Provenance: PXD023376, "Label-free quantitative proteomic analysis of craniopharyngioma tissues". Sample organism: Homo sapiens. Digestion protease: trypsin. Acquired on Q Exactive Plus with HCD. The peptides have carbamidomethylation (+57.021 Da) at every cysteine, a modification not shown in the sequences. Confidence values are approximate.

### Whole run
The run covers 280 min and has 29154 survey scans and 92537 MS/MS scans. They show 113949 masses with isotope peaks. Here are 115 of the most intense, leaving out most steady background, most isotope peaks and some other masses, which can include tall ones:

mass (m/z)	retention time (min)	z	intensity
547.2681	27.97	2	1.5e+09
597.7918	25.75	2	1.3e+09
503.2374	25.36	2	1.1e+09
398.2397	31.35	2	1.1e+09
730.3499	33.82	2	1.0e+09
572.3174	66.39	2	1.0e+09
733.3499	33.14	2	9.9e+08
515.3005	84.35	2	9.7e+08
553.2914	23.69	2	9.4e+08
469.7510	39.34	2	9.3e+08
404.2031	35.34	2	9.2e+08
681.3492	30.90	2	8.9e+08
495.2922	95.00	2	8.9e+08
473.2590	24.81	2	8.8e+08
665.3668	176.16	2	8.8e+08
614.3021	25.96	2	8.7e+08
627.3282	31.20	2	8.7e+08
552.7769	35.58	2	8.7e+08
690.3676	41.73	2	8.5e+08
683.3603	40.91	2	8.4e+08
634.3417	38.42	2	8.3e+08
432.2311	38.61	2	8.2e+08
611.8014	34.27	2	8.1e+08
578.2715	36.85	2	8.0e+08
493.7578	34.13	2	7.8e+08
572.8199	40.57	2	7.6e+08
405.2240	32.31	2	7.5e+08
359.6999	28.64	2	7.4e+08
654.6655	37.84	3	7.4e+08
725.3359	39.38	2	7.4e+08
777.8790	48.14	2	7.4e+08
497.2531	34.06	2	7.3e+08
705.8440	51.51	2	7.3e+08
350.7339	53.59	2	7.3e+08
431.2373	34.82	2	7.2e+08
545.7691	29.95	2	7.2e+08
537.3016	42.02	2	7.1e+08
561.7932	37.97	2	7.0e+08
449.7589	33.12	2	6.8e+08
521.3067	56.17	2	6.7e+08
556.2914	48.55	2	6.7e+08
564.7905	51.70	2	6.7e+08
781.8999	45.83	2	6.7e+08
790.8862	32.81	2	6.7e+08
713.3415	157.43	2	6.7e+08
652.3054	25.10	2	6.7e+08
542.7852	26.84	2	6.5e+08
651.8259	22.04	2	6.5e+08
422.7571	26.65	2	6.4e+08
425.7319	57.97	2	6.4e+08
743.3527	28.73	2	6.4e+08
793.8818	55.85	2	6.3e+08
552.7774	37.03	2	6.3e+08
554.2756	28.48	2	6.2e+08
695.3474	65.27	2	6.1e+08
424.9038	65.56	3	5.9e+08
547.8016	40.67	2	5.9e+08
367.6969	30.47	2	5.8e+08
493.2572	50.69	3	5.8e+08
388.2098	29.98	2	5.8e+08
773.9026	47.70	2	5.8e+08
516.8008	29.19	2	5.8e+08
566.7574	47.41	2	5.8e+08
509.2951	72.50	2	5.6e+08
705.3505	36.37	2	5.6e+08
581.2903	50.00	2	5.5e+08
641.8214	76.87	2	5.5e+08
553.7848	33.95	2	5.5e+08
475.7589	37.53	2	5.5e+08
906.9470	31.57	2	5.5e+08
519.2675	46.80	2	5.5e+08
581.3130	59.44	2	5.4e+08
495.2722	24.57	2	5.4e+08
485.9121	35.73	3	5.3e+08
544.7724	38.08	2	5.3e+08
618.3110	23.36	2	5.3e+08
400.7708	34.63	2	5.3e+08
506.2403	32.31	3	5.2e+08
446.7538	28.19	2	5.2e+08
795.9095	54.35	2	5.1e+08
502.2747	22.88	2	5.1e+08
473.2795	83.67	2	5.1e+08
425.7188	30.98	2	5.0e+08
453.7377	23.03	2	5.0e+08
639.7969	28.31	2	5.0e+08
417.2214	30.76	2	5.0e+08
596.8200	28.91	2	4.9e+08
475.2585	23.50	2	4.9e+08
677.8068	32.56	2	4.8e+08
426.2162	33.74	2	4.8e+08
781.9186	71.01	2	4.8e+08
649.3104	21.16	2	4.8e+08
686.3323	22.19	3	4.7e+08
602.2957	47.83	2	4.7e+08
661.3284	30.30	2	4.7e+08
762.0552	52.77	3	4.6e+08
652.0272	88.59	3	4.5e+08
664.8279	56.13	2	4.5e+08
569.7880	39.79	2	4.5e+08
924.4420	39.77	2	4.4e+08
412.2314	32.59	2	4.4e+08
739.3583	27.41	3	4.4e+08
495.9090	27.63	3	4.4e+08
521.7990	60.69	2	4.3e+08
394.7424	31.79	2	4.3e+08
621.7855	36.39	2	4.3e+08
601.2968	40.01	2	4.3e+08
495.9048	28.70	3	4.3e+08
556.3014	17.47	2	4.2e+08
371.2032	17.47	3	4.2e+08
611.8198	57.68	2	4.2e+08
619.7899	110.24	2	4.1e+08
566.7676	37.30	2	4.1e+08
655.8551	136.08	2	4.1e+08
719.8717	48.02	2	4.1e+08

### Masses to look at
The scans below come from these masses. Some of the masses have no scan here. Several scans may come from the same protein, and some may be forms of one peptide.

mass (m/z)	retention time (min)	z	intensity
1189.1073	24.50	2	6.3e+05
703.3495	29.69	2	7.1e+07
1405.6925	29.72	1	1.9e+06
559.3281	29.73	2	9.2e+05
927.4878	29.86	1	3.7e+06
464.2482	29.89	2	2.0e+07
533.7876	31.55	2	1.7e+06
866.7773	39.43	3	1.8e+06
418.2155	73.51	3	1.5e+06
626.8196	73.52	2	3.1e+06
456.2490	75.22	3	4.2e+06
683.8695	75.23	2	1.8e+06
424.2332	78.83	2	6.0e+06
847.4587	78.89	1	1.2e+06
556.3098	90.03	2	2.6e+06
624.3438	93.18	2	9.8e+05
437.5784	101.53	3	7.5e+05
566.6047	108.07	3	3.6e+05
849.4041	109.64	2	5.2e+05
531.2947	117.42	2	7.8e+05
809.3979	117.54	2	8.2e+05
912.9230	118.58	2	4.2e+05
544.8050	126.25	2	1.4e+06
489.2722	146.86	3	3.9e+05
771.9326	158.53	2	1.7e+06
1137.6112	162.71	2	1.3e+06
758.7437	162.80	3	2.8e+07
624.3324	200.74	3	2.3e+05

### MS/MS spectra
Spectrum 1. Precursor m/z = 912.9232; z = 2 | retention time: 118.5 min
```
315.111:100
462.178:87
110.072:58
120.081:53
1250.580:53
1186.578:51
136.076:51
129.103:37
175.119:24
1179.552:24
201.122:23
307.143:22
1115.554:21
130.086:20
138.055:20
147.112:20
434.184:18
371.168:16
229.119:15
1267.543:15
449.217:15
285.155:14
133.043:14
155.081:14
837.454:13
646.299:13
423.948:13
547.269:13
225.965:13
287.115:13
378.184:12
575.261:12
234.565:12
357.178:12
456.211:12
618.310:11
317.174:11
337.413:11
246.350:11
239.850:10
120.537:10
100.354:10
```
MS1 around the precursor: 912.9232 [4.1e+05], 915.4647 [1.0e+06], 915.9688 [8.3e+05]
Candidate peptides:
1) PGCFIAGADINM[+15.9949]LAACK (very strong)
Source protein: Trifunctional enzyme subunit alpha, mitochondrial (HADHA, P40939)
What each peak is: 120.081 is Imm-F | 129.103 is y1-H2O | 130.086 is y1-NH3 | 133.043 is Imm-C(cam) | 147.112 is y1 | 155.081 is b2 | 201.122 is internal DI-CO | 229.119 is internal DI | 287.115 is a3 | 307.143 is y2 | 315.111 is b3 | 357.178 is internal GADI | 378.184 is y3 | 434.184 is a4 | 449.217 is y4 | 462.178 is b4 | 547.269 is a5 | 575.261 is b5 | 618.310 is a6 | 646.299 is b6 | 1115.554 is y11-CH4SO | 1179.552 is y11 | 1186.578 is y12-CH4SO | 1250.580 is y12

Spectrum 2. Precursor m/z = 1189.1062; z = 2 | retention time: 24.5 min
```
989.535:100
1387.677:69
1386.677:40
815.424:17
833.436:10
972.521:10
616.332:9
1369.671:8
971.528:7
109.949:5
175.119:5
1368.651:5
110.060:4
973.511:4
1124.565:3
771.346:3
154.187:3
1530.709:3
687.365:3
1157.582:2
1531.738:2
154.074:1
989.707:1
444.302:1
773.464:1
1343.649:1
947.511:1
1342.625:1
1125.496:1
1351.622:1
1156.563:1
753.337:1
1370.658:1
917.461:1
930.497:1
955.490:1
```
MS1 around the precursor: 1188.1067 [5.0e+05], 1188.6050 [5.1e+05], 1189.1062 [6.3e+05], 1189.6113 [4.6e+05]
Candidate peptides: none found

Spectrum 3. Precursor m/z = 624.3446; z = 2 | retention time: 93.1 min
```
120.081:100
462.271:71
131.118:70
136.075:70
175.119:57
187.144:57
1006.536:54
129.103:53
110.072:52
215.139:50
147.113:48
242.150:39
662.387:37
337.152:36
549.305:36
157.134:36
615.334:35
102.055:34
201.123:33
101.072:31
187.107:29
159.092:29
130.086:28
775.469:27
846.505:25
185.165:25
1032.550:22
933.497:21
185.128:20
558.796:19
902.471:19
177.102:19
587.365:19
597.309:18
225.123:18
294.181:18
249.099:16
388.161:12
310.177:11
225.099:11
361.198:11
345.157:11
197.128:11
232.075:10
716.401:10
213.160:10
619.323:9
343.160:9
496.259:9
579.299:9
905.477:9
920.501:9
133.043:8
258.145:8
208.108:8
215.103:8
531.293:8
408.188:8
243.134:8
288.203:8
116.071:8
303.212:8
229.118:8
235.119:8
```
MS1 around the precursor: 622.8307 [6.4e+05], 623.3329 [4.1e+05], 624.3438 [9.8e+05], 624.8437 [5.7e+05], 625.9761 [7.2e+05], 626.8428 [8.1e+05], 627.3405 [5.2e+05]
Candidate peptides:
1) LQCAILSPAFK (very strong)
Source protein: Heat shock 70 kDa protein 4 (HSPA4, P34932) (or a close relative)
What each peak is: 101.072 is Imm-Q | 120.081 is Imm-F | 129.103 is y1-H2O | 130.086 is y1-NH3 | 133.043 is Imm-C(cam) | 147.113 is y1 | 225.123 is b2-NH3 | 242.150 is b2 | 294.181 is y2 | 345.157 is internal CAI | 462.271 is y4 | 531.293 is y5-H2O | 549.305 is y5 | 558.796 is y10-H2O^2 | 615.334 is precursor-H2O^2 | 662.387 is y6 | 775.469 is y7 | 846.505 is y8 | 1006.536 is y9

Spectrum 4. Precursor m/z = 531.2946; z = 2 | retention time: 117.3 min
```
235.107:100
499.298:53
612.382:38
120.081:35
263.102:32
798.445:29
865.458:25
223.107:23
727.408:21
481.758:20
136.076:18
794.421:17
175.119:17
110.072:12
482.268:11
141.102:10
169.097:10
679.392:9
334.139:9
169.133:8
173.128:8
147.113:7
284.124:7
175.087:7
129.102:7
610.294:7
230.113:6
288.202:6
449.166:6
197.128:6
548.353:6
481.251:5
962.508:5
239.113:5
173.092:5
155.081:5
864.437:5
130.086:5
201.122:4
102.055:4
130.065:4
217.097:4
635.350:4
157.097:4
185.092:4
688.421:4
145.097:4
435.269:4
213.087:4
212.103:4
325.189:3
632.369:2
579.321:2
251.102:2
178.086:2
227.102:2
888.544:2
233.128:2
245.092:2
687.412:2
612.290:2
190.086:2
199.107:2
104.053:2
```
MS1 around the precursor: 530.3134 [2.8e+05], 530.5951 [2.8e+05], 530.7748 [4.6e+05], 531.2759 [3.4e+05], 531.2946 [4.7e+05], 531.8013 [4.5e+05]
Candidate peptides:
1) VPADMIFLR (very strong)
Source protein: Probable phospholipid-transporting ATPase IIA (ATP9A, O75110)
What each peak is: 104.053 is Imm-M | 120.081 is Imm-F | 169.133 is a2 | 175.119 is y1 | 197.128 is b2 | 284.124 is internal PAD | 288.202 is y2 | 435.269 is y3 | 481.758 is y8^2 | 548.353 is y4 | 679.392 is y5 | 794.421 is y6 | 865.458 is y7 | 962.508 is y8
Another precursor seems to contribute: DFADIPNLR [z=2] - 263.102 is b2 | 334.139 is b3 | 449.166 is b4 | 499.298 is y4 | 612.382 is y5 | 727.408 is y6 | 798.445 is y7

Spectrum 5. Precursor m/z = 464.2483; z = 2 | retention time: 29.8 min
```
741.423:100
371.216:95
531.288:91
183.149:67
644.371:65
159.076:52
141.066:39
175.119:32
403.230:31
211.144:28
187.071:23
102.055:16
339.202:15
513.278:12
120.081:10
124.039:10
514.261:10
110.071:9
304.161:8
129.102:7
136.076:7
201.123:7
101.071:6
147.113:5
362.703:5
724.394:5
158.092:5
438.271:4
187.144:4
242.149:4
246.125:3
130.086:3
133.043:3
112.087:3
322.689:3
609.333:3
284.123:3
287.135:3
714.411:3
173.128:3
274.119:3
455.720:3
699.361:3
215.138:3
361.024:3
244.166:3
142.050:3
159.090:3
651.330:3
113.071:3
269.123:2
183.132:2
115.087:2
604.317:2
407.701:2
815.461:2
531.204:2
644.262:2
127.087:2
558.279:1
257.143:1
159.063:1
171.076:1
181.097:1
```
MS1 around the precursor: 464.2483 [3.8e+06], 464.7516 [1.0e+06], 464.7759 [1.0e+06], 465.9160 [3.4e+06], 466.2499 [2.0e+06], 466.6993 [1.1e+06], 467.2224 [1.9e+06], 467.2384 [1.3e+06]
Candidate peptides:
1) GEPLQVER (very strong)
Source protein: Tumor-associated calcium signal transducer 2 (TACSTD2, P09758)
What each peak is: 101.071 is Imm-Q | 102.055 is Imm-E | 112.087 is Imm-R-NH3 | 158.092 is y1-NH3 | 159.076 is a2 | 175.119 is y1 | 183.149 is internal PL-CO | 187.071 is b2 | 211.144 is internal PL | 242.149 is internal LQ | 257.143 is y4-H2O^2 | 284.123 is b3 | 287.135 is y2-NH3 | 304.161 is y2 | 322.689 is y5^2 | 339.202 is internal PLQ | 362.703 is y6-NH3^2 | 371.216 is y6^2 | 403.230 is y3 | 438.271 is internal PLQV | 513.278 is y4-H2O | 514.261 is y4-NH3 | 531.288 is y4 | 644.371 is y5 | 724.394 is y6-NH3 | 741.423 is y6

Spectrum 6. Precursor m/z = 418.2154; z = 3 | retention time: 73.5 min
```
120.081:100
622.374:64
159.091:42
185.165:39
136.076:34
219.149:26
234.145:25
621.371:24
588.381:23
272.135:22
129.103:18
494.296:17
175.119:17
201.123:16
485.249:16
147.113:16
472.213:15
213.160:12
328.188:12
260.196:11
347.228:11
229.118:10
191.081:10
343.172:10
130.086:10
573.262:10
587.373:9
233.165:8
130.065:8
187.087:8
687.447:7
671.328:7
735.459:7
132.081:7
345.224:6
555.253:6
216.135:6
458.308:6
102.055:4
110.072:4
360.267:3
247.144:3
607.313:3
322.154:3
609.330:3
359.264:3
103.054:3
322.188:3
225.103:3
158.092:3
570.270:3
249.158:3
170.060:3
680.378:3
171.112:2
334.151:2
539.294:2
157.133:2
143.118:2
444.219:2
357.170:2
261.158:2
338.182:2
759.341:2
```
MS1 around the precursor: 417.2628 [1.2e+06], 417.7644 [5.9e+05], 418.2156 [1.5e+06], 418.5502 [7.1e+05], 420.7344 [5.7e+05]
Candidate peptides:
1) RDAETWFLSK (very strong)
Source protein: Keratin, type I cytoskeletal 16 (KRT16, P08779) (or a close relative)
What each peak is: 102.055 is Imm-E | 120.081 is Imm-F | 129.103 is y1-H2O | 130.086 is y1-NH3 | 147.113 is y1 | 159.091 is Imm-W | 216.135 is y2-H2O | 234.145 is y2 | 272.135 is b2 | 343.172 is b3 | 347.228 is y3 | 444.219 is a4 | 472.213 is b4 | 494.296 is y4 | 555.253 is b5-H2O | 573.262 is b5 | 680.378 is y5 | 759.341 is b6

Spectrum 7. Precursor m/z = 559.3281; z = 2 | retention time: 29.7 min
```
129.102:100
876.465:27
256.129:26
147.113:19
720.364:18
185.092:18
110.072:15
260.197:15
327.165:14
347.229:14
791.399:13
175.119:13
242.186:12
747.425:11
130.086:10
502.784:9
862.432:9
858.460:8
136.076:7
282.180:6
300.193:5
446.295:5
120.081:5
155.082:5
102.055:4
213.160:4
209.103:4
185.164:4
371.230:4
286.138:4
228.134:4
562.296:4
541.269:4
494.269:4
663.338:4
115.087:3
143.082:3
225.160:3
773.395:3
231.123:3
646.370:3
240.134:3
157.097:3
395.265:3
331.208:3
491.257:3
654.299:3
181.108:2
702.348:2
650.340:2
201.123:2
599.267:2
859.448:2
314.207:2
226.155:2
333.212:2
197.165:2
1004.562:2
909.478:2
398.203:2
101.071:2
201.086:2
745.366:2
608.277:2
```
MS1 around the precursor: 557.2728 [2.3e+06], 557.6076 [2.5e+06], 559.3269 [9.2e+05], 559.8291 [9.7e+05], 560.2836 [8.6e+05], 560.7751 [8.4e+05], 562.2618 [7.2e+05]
Candidate peptides:
1) LKETAESVLK (very strong)
Source protein: Heat shock 70 kDa protein 4 (HSPA4, P34932)
What each peak is: 102.055 is Imm-E | 129.102 is y1-H2O | 130.086 is y1-NH3 | 147.113 is y1 | 225.160 is b2-NH3 | 242.186 is b2 | 260.197 is y2 | 282.180 is internal SVL-H2O | 300.193 is internal SVL | 371.230 is b3 | 446.295 is y4 | 494.269 is y9-NH3^2 | 502.784 is y9^2 | 646.370 is y6 | 747.425 is y7 | 858.460 is b8 | 859.448 is y8-NH3 | 876.465 is y8 | 1004.562 is y9

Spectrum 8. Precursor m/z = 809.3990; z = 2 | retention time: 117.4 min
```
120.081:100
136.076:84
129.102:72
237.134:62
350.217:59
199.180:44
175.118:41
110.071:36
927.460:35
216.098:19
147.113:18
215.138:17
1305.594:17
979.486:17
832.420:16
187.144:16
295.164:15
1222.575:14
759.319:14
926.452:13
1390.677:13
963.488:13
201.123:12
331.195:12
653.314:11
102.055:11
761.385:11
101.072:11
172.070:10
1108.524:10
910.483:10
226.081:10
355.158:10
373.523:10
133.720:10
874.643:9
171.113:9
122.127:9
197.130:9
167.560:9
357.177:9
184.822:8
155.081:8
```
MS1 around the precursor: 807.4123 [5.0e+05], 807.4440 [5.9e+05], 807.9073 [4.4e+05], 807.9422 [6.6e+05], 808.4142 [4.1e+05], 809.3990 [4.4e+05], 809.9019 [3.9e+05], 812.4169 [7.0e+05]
Candidate peptides:
1) VHLPQEGAFENTLY (very strong)
Source protein: Macrophage mannose receptor 1 (MRC1, P22897)
What each peak is: 102.055 is Imm-E | 110.071 is Imm-H | 120.081 is Imm-F | 136.076 is Imm-Y | 187.144 is internal TL-CO | 215.138 is internal TL | 237.134 is b2 | 295.164 is y2 | 350.217 is b3 | 355.158 is internal PQE | 653.314 is b12-H2O^2 | 761.385 is b7 | 832.420 is b8 | 979.486 is b9 | 1108.524 is b10 | 1222.575 is b11 | 1305.594 is b12-H2O

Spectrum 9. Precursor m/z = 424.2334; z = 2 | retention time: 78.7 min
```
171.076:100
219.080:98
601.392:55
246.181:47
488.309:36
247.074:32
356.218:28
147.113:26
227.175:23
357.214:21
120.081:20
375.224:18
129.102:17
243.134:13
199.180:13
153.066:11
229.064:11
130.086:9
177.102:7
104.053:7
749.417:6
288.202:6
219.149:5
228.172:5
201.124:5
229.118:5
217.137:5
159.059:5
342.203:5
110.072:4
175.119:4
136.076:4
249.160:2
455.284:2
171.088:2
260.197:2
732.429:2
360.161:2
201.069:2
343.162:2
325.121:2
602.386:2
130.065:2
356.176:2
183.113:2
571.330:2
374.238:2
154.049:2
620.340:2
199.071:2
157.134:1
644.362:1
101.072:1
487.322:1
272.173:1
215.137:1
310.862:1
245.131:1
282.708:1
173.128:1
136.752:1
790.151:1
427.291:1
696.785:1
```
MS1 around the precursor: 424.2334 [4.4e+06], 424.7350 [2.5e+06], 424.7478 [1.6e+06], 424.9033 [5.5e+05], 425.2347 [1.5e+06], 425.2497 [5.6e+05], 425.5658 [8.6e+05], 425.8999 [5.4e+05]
Candidate peptides:
1) DMLLEVK (very strong)
Source protein: Hexokinase-1 (HK1, P19367)
What each peak is: 104.053 is Imm-M | 129.102 is y1-H2O | 130.086 is y1-NH3 | 147.113 is y1 | 199.180 is internal LL-CO | 201.124 is internal EV-CO | 215.137 is internal LE-CO | 217.137 is internal ML-CO | 219.080 is a2 | 227.175 is internal LL | 228.172 is y2-H2O | 229.064 is b2-H2O | 229.118 is internal EV | 243.134 is internal LE | 245.131 is internal ML | 246.181 is y2 | 247.074 is b2 | 342.203 is internal LEV | 356.218 is internal LLE | 357.214 is y3-H2O | 360.161 is b3 | 375.224 is y3 | 455.284 is internal LLEV | 488.309 is y4 | 601.392 is y5 | 732.429 is y6

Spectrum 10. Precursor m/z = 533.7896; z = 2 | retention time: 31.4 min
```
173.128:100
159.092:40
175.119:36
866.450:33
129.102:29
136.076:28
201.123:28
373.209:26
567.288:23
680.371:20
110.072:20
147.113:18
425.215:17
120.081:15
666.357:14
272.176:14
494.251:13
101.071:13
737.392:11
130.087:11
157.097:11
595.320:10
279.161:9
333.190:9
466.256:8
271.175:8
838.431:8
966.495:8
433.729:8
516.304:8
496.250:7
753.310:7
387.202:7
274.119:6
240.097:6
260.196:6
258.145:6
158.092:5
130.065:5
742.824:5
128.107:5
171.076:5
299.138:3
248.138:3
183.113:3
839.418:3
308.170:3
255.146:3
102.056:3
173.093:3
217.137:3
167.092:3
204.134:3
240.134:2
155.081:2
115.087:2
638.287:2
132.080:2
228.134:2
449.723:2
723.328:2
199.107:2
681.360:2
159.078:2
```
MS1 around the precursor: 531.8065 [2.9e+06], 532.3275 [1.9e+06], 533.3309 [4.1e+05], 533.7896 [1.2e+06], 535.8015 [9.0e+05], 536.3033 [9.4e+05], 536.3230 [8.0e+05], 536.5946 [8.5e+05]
Candidate peptides:
1) TVWLGHPEK (very strong)
Source protein: Probable phospholipid-transporting ATPase IIA (ATP9A, O75110)
What each peak is: 102.056 is Imm-E | 110.072 is Imm-H | 129.102 is y1-H2O | 130.087 is y1-NH3 | 147.113 is y1 | 159.092 is Imm-W | 173.128 is a2 | 183.113 is b2-H2O | 201.123 is b2 | 258.145 is y2-H2O | 308.170 is internal LGH | 373.209 is y3 | 387.202 is b3 | 425.215 is y7-NH3^2 | 433.729 is y7^2 | 494.251 is internal WLGH | 567.288 is y5 | 680.371 is y6 | 866.450 is y7

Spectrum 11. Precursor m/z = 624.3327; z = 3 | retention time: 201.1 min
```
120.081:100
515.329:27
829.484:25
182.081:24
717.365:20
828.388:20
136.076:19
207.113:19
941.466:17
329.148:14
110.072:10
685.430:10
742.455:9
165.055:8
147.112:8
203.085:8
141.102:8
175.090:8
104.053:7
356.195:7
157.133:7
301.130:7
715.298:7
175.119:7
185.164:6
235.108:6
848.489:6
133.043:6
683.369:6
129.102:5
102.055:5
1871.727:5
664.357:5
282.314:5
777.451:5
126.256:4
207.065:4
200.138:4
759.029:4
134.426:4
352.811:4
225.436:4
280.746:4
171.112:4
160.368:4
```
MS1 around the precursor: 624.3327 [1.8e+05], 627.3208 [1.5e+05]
Candidate peptides: no confident match

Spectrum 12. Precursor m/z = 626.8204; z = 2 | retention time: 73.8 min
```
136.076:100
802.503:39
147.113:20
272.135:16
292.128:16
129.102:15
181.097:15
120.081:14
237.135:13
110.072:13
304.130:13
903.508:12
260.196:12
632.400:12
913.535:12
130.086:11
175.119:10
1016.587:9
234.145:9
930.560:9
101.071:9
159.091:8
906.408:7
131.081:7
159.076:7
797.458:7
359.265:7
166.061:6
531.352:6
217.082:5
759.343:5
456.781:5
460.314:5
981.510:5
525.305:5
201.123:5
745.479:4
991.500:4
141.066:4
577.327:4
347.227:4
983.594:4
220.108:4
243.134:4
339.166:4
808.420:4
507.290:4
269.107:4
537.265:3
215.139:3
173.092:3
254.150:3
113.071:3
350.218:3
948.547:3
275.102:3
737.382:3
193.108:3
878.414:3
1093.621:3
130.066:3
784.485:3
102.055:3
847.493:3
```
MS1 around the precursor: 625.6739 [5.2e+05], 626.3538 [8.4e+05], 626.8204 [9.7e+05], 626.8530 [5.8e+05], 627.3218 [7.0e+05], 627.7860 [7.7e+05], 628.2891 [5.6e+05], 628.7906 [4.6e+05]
The same neutral mass as scan 6, in a different charge state and at about the same time. Shared peaks include that scan's b2, b6, y1, y2 and y3.
Candidate peptides:
1) RDAETWFLSK (very strong)
Source protein: Keratin, type I cytoskeletal 16 (KRT16, P08779) (or a close relative)
What each peak is: 102.055 is Imm-E | 120.081 is Imm-F | 129.102 is y1-H2O | 130.086 is y1-NH3 | 147.113 is y1 | 159.091 is Imm-W | 234.145 is y2 | 272.135 is b2 | 347.227 is y3 | 759.343 is b6 | 878.414 is a7 | 906.408 is b7 | 981.510 is y8
Another precursor seems to contribute: GTYQGLTATVLK [z=2] - 159.076 is b2 | 260.196 is y2 | 359.265 is y3 | 460.314 is y4 | 531.352 is y5 | 632.400 is y6 | 745.479 is y7 | 802.503 is y8 | 930.560 is y9 | 1093.621 is y10

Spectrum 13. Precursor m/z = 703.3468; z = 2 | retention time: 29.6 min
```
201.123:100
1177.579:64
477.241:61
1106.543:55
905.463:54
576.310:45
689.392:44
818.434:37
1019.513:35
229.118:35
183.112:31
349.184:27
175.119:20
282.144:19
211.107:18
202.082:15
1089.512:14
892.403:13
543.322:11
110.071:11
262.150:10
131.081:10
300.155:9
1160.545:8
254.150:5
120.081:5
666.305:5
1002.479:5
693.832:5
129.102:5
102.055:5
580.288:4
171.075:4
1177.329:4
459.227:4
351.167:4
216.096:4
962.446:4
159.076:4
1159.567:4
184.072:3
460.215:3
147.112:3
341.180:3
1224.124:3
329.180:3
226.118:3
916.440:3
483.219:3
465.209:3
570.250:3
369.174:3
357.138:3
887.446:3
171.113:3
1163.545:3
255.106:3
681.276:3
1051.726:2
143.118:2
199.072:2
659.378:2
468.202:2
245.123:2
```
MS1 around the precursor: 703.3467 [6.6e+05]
Candidate peptides:
1) EVASNSELVQSSR (very strong)
Source protein: Keratin, type I cytoskeletal 16 (KRT16, P08779) (or a close relative)
What each peak is: 102.055 is a1 | 131.081 is internal AS-CO | 143.118 is internal VA-CO | 159.076 is internal AS | 171.113 is internal VA | 175.119 is y1 | 184.072 is internal SN-H2O | 201.123 is a2 | 202.082 is internal SN | 211.107 is b2-H2O | 216.096 is internal QS | 229.118 is b2 | 245.123 is y2-NH3 | 262.150 is y2 | 282.144 is b3-H2O | 300.155 is b3 | 349.184 is y3 | 369.174 is b4-H2O | 459.227 is y4-H2O | 460.215 is y4-NH3 | 477.241 is y4 | 483.219 is b5-H2O | 570.250 is b6-H2O | 576.310 is y5 | 580.288 is y11-H2O^2 | 689.392 is y6 | 818.434 is y7 | 905.463 is y8 | 1002.479 is y9-NH3 | 1019.513 is y9 | 1089.512 is y10-NH3 | 1106.543 is y10 | 1159.567 is y11-H2O | 1160.545 is y11-NH3 | 1177.579 is y11

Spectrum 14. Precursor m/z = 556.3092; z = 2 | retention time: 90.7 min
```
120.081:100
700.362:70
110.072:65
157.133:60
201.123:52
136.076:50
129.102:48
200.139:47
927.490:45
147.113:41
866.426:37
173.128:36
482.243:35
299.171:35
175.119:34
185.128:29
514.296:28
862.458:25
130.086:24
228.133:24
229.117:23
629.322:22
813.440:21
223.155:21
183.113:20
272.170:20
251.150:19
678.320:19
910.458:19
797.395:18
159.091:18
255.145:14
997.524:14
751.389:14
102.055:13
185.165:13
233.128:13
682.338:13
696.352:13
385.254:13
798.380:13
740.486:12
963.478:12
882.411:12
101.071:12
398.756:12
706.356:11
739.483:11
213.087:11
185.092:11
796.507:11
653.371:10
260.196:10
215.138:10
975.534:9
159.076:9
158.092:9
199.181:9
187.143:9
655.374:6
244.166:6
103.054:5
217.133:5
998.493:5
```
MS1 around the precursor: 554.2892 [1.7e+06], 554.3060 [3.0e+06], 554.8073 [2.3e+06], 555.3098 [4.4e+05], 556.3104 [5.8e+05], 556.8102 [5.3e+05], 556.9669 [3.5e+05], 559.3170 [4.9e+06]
Candidate peptides:
1) AINIADELPR (very strong)
Source protein: sn-1-specific diacylglycerol lipase ABHD11 (ABHD11, Q8NFV4)
What each peak is: 102.055 is Imm-E | 157.133 is a2 | 158.092 is y1-NH3 | 175.119 is y1 | 185.128 is b2 | 255.145 is y2-NH3 | 272.170 is y2 | 299.171 is b3 | 385.254 is y3 | 514.296 is y4 | 629.322 is y5 | 700.362 is y6 | 813.440 is y7 | 910.458 is y8-NH3 | 927.490 is y8

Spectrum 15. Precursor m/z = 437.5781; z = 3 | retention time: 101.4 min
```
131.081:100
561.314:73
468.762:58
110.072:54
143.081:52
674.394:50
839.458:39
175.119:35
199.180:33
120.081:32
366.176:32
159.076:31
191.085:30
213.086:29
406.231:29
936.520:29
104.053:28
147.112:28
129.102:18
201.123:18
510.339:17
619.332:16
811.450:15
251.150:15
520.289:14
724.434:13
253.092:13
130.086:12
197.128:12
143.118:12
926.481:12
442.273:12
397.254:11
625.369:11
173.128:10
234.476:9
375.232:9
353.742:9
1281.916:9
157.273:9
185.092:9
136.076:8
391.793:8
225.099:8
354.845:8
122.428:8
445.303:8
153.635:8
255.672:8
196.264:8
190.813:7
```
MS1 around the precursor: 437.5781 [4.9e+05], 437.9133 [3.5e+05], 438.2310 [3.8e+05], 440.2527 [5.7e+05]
Candidate peptides:
1) SALLDHIWVTR (very strong)
Source protein: Liprin-beta-2 (PPFIBP2, Q8ND30)
What each peak is: 110.072 is Imm-H | 131.081 is a2 | 159.076 is b2 | 175.119 is y1 | 366.176 is internal LDH | 375.232 is y3 | 406.231 is y6^2 | 520.289 is y8^2 | 561.314 is y4 | 619.332 is b6-H2O | 674.394 is y5 | 811.450 is y6 | 926.481 is y7

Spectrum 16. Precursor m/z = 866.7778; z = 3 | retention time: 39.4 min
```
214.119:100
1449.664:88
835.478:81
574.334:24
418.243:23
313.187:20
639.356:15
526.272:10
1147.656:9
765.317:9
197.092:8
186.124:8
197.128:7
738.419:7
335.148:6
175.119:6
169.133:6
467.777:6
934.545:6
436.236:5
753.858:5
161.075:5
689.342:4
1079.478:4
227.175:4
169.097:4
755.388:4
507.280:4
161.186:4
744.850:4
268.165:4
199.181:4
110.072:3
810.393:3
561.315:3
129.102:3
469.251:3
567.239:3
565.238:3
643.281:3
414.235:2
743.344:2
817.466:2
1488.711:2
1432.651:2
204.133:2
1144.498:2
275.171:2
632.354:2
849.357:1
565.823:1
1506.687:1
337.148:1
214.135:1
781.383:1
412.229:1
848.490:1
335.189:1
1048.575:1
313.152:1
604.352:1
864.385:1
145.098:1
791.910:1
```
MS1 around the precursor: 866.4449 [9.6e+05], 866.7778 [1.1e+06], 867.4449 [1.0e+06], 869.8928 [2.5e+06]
Candidate peptides: unassigned

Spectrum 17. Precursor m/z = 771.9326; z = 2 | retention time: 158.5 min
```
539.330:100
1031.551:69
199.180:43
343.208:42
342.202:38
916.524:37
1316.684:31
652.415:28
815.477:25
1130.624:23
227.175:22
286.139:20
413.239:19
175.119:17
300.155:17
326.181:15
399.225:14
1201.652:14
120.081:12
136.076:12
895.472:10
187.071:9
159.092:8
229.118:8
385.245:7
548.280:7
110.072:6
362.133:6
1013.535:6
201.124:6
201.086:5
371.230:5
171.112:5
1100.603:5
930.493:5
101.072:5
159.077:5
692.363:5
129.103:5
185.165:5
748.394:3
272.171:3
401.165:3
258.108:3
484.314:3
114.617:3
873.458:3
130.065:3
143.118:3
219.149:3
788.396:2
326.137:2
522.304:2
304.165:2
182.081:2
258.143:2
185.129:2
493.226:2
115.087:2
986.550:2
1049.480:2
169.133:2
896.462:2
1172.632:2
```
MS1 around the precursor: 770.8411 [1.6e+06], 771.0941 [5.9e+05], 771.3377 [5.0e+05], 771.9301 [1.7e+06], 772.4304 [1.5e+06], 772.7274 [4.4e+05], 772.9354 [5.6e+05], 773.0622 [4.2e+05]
Candidate peptides:
1) LLDAVDTYIPVPAR (very strong)
Source protein: Elongation factor Tu, mitochondrial (TUFM, P49411)
What each peak is: 136.076 is Imm-Y | 143.118 is internal AV-CO | 159.077 is internal DA-CO | 171.112 is internal AV | 175.119 is y1 | 187.071 is internal DA | 199.180 is a2 | 201.124 is internal LD-CO | 227.175 is b2 | 229.118 is internal LD | 286.139 is internal DAV | 300.155 is internal LDA | 326.181 is y3-NH3 | 342.202 is b3 | 343.208 is y3 | 385.245 is a4 | 399.225 is internal LDAV | 401.165 is internal DAVD | 413.239 is b4 | 493.226 is internal DTYI | 522.304 is y5-NH3 | 539.330 is y5 | 652.415 is y6 | 815.477 is y7 | 916.524 is y8 | 1013.535 is y9-H2O | 1031.551 is y9 | 1130.624 is y10 | 1201.652 is y11 | 1316.684 is y12

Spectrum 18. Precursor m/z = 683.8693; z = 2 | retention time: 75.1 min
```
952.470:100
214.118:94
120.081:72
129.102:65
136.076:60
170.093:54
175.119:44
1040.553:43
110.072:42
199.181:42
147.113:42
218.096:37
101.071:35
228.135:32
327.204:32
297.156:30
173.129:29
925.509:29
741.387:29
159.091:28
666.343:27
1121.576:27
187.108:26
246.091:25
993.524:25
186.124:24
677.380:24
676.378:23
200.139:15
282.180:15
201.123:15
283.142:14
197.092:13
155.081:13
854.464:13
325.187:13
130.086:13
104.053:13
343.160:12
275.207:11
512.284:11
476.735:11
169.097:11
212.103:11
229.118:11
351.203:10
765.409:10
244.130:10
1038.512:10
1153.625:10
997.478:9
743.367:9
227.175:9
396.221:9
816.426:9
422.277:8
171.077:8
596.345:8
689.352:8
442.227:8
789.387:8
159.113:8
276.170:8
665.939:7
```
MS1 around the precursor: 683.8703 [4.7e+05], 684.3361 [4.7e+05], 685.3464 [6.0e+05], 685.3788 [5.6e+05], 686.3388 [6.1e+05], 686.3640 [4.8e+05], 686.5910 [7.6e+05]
Candidate peptides:
1) VNLDALTQHLDK (very strong)
Source protein: sn-1-specific diacylglycerol lipase ABHD11 (ABHD11, Q8NFV4)
What each peak is: 101.071 is Imm-Q | 110.072 is Imm-H | 129.102 is y1-H2O | 130.086 is y1-NH3 | 147.113 is y1 | 186.124 is a2 | 197.092 is b2-NH3 | 214.118 is b2 | 244.130 is y2-H2O | 327.204 is b3 | 343.160 is internal NLD | 442.227 is b4 | 512.284 is y4 | 741.387 is y6 | 854.464 is y7 | 925.509 is y8 | 1040.553 is y9 | 1153.625 is y10

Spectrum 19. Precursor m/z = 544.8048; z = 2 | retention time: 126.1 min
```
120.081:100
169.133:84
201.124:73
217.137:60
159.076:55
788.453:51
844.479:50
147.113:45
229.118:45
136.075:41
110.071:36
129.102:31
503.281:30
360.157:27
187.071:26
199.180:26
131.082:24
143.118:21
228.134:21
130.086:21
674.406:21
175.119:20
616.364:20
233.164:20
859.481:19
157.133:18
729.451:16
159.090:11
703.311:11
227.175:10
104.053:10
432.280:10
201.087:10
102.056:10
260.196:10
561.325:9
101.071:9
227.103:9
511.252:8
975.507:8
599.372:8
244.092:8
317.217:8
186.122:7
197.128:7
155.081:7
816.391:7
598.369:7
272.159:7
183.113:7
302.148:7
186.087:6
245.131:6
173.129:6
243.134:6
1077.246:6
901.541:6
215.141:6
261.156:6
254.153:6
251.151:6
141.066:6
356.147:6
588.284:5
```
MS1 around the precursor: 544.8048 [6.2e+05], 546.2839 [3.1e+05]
Candidate peptides:
1) LMDLLGEGLK (very strong)
Source protein: Arginine--tRNA ligase, cytoplasmic (RARS1, P54136)
What each peak is: 102.056 is Imm-E | 104.053 is Imm-M | 129.102 is y1-H2O | 130.086 is y1-NH3 | 147.113 is y1 | 217.137 is a2 | 244.092 is internal GEG | 245.131 is b2 | 260.196 is y2 | 317.217 is y3 | 360.157 is b3 | 503.281 is y5 | 616.364 is y6 | 729.451 is y7 | 844.479 is y8 | 975.507 is y9

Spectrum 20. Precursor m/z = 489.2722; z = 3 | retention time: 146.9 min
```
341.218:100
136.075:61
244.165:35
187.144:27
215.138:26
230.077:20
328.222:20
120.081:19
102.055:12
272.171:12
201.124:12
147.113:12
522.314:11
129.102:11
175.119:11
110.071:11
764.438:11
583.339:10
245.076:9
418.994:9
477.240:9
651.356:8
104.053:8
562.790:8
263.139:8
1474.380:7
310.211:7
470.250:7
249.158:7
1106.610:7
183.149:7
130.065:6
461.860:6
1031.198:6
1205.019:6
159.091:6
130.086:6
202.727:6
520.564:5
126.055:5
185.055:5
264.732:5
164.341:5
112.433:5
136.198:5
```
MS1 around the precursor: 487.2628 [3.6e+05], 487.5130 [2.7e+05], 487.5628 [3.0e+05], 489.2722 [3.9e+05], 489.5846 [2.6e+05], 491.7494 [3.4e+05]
Candidate peptides:
1) TLIYYLDEIPPK with an M+1 precursor (very strong)
Source protein: Tumor-associated calcium signal transducer 2 (TACSTD2, P09758)
What each peak is: 102.055 is Imm-E | 129.102 is y1-H2O | 130.086 is y1-NH3 | 136.075 is Imm-Y | 147.113 is y1 | 187.144 is a2 | 215.138 is b2 | 244.165 is y2 | 245.076 is internal DE | 310.211 is b3-H2O | 328.222 is b3 | 341.218 is y3 | 583.339 is y5

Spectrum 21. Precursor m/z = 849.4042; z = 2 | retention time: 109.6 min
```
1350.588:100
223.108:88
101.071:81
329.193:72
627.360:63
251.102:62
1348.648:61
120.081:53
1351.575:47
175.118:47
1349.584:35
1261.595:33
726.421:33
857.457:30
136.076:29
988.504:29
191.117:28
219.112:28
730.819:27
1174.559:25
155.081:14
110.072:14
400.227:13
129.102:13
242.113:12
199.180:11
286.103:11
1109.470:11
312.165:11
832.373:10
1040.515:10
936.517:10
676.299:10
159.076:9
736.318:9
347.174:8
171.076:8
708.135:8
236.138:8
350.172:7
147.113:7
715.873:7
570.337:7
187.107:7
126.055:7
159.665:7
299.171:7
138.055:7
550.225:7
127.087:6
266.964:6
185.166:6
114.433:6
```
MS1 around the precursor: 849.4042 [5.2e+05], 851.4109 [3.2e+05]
Candidate peptides:
1) SYVSSGEMMVGGLAPGR (very strong)
Source protein: Glial fibrillary acidic protein (GFAP, P14136)
What each peak is: 127.087 is internal PG-CO | 136.076 is Imm-Y | 155.081 is internal PG | 175.118 is y1 | 187.107 is internal VS | 223.108 is a2 | 251.102 is b2 | 299.171 is internal GGLA | 312.165 is y3-NH3 | 329.193 is y3 | 350.172 is b3 | 400.227 is y4 | 570.337 is y6 | 627.360 is y7 | 726.421 is y8 | 857.457 is y9 | 988.504 is y10 | 1174.559 is y12 | 1261.595 is y13 | 1348.648 is y14

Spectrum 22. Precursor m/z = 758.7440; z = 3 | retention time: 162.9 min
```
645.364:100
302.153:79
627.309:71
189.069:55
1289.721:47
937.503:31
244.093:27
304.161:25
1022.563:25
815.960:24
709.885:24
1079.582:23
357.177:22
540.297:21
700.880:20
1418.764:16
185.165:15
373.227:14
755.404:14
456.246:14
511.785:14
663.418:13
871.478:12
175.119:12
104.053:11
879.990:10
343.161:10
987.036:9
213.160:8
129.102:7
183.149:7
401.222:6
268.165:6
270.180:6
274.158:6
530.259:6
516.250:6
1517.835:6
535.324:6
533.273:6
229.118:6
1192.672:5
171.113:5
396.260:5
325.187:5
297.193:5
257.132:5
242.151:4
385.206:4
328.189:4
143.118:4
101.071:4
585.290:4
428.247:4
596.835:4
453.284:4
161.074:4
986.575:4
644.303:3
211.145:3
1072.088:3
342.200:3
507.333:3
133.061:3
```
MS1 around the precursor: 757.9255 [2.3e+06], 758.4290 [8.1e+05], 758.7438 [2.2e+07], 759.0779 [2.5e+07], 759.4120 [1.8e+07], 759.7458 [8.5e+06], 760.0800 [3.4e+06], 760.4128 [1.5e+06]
Candidate peptides:
1) MGLVDQLVEPLGPGLKPPEER (very strong)
Source protein: Trifunctional enzyme subunit alpha, mitochondrial (HADHA, P40939)
What each peak is: 101.071 is Imm-Q | 104.053 is Imm-M | 143.118 is internal GL-CO | 161.074 is a2 | 171.113 is internal GL | 175.119 is y1 | 183.149 is internal PL-CO | 185.165 is internal LV-CO | 189.069 is b2 | 211.145 is internal PL | 213.160 is internal LV | 229.118 is internal VE | 242.151 is internal QL | 244.093 is internal DQ | 268.165 is internal PLG | 270.180 is internal GLV | 274.158 is a3 | 302.153 is b3 | 304.161 is y2 | 325.187 is internal LGPG | 328.189 is internal LVD | 342.200 is internal LVE | 343.161 is internal VDQ | 357.177 is internal DQL | 373.227 is a4 | 385.206 is internal GLVD | 396.260 is internal PGLK | 401.222 is b4 | 456.246 is internal LVDQ | 511.785 is y9^2 | 516.250 is b5 | 530.259 is y4 | 535.324 is internal PLGPGL | 540.297 is y10^2 | 596.835 is y11^2 | 627.309 is y5 | 644.303 is b6 | 645.364 is y12^2 | 700.880 is y13-H2O^2 | 709.885 is y13^2 | 755.404 is y6 | 815.960 is y15^2 | 871.478 is y16-NH3^2 | 879.990 is y16^2 | 937.503 is y17^2 | 987.036 is y18^2 | 1022.563 is y9 | 1072.088 is y20^2 | 1079.582 is y10 | 1192.672 is y11 | 1289.721 is y12 | 1418.764 is y13 | 1517.835 is y14

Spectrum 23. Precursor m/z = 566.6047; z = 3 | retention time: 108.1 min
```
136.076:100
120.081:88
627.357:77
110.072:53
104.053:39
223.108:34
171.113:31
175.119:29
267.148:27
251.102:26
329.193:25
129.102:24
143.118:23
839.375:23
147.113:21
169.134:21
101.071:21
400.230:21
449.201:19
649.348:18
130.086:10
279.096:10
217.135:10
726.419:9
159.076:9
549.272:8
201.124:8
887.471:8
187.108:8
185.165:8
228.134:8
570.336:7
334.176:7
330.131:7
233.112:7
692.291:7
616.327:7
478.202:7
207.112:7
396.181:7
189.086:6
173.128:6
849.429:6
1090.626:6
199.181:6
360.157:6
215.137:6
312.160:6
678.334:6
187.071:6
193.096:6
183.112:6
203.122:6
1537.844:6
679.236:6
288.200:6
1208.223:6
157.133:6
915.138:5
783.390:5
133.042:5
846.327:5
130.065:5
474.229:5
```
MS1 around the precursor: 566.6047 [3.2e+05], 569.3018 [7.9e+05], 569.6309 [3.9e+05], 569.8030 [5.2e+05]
Same neutral mass as scan 21, in a different charge state, but 2 min earlier. The peaks in common include scan 21's b2, y1, y3, y4, y6, y7 and y8.
Candidate peptides:
1) SYVSSGEMMVGGLAPGR (strong)
Source protein: Glial fibrillary acidic protein (GFAP, P14136)
What each peak is: 104.053 is Imm-M | 136.076 is Imm-Y | 175.119 is y1 | 223.108 is a2 | 228.134 is internal GGL | 251.102 is b2 | 329.193 is y3 | 400.230 is y4 | 570.336 is y6 | 627.357 is y7 | 692.291 is b7-H2O | 726.419 is y8

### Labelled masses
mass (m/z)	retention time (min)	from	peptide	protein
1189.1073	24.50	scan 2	unknown	-
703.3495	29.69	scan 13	EVASNSELVQSSR	KRT16 (or a close relative)
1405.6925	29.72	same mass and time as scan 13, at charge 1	EVASNSELVQSSR	KRT16 (or a close relative)
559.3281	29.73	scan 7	LKETAESVLK	HSPA4
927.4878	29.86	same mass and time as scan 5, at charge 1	GEPLQVER	TACSTD2
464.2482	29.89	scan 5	GEPLQVER	TACSTD2
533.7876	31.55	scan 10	TVWLGHPEK	ATP9A
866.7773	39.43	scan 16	unknown	-
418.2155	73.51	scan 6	RDAETWFLSK	KRT16 (or a close relative)
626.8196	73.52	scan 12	RDAETWFLSK	KRT16 (or a close relative)
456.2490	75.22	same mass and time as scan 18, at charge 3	VNLDALTQHLDK	ABHD11
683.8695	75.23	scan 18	VNLDALTQHLDK	ABHD11
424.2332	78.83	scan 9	DMLLEVK	HK1
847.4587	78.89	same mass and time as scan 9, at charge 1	DMLLEVK	HK1
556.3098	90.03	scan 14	AINIADELPR	ABHD11
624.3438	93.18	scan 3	LQCAILSPAFK	HSPA4 (or a close relative)
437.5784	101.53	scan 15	SALLDHIWVTR	PPFIBP2
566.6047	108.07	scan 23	SYVSSGEMMVGGLAPGR	GFAP
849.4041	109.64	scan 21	SYVSSGEMMVGGLAPGR	GFAP
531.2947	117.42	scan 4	VPADMIFLR	ATP9A
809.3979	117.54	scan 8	VHLPQEGAFENTLY	MRC1
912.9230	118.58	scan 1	PGCFIAGADINM[+15.9949]LAACK	HADHA
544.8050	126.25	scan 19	LMDLLGEGLK	RARS1
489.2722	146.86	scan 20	TLIYYLDEIPPK with an M+1 precursor	TACSTD2
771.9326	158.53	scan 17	LLDAVDTYIPVPAR	TUFM
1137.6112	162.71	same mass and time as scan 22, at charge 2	MGLVDQLVEPLGPGLKPPEER	HADHA
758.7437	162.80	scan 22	MGLVDQLVEPLGPGLKPPEER	HADHA
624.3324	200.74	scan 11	unknown	-

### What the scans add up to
- Scans 1 and 22: 2 peptides of Trifunctional enzyme subunit alpha, mitochondrial (HADHA, P40939). These scans cover residues 95-111 and 215-235 of its 763 residues.
- Scans 3 and 7: 2 peptides of Heat shock 70 kDa protein 4 (HSPA4, P34932). These scans cover residues 125-134 and 378-388 of its 840 residues. 1 of the peptides could also come from a close relative.
- Scans 4 and 10: 2 peptides of Probable phospholipid-transporting ATPase IIA (ATP9A, O75110). These scans cover residues 40-48 and 169-177 of its 1047 residues.
- Scans 5 and 20: 2 peptides of Tumor-associated calcium signal transducer 2 (TACSTD2, P09758). These scans cover residues 248-267 of its 323 residues.
- Scans 6, 12 and 13: 2 peptides of Keratin, type I cytoskeletal 16 (KRT16, P08779). These scans cover residues 302-311 and 318-330 of its 473 residues.
- Scans 14 and 18: 2 peptides of sn-1-specific diacylglycerol lipase ABHD11 (ABHD11, Q8NFV4). These scans cover residues 177-186 and 225-236 of its 306 residues.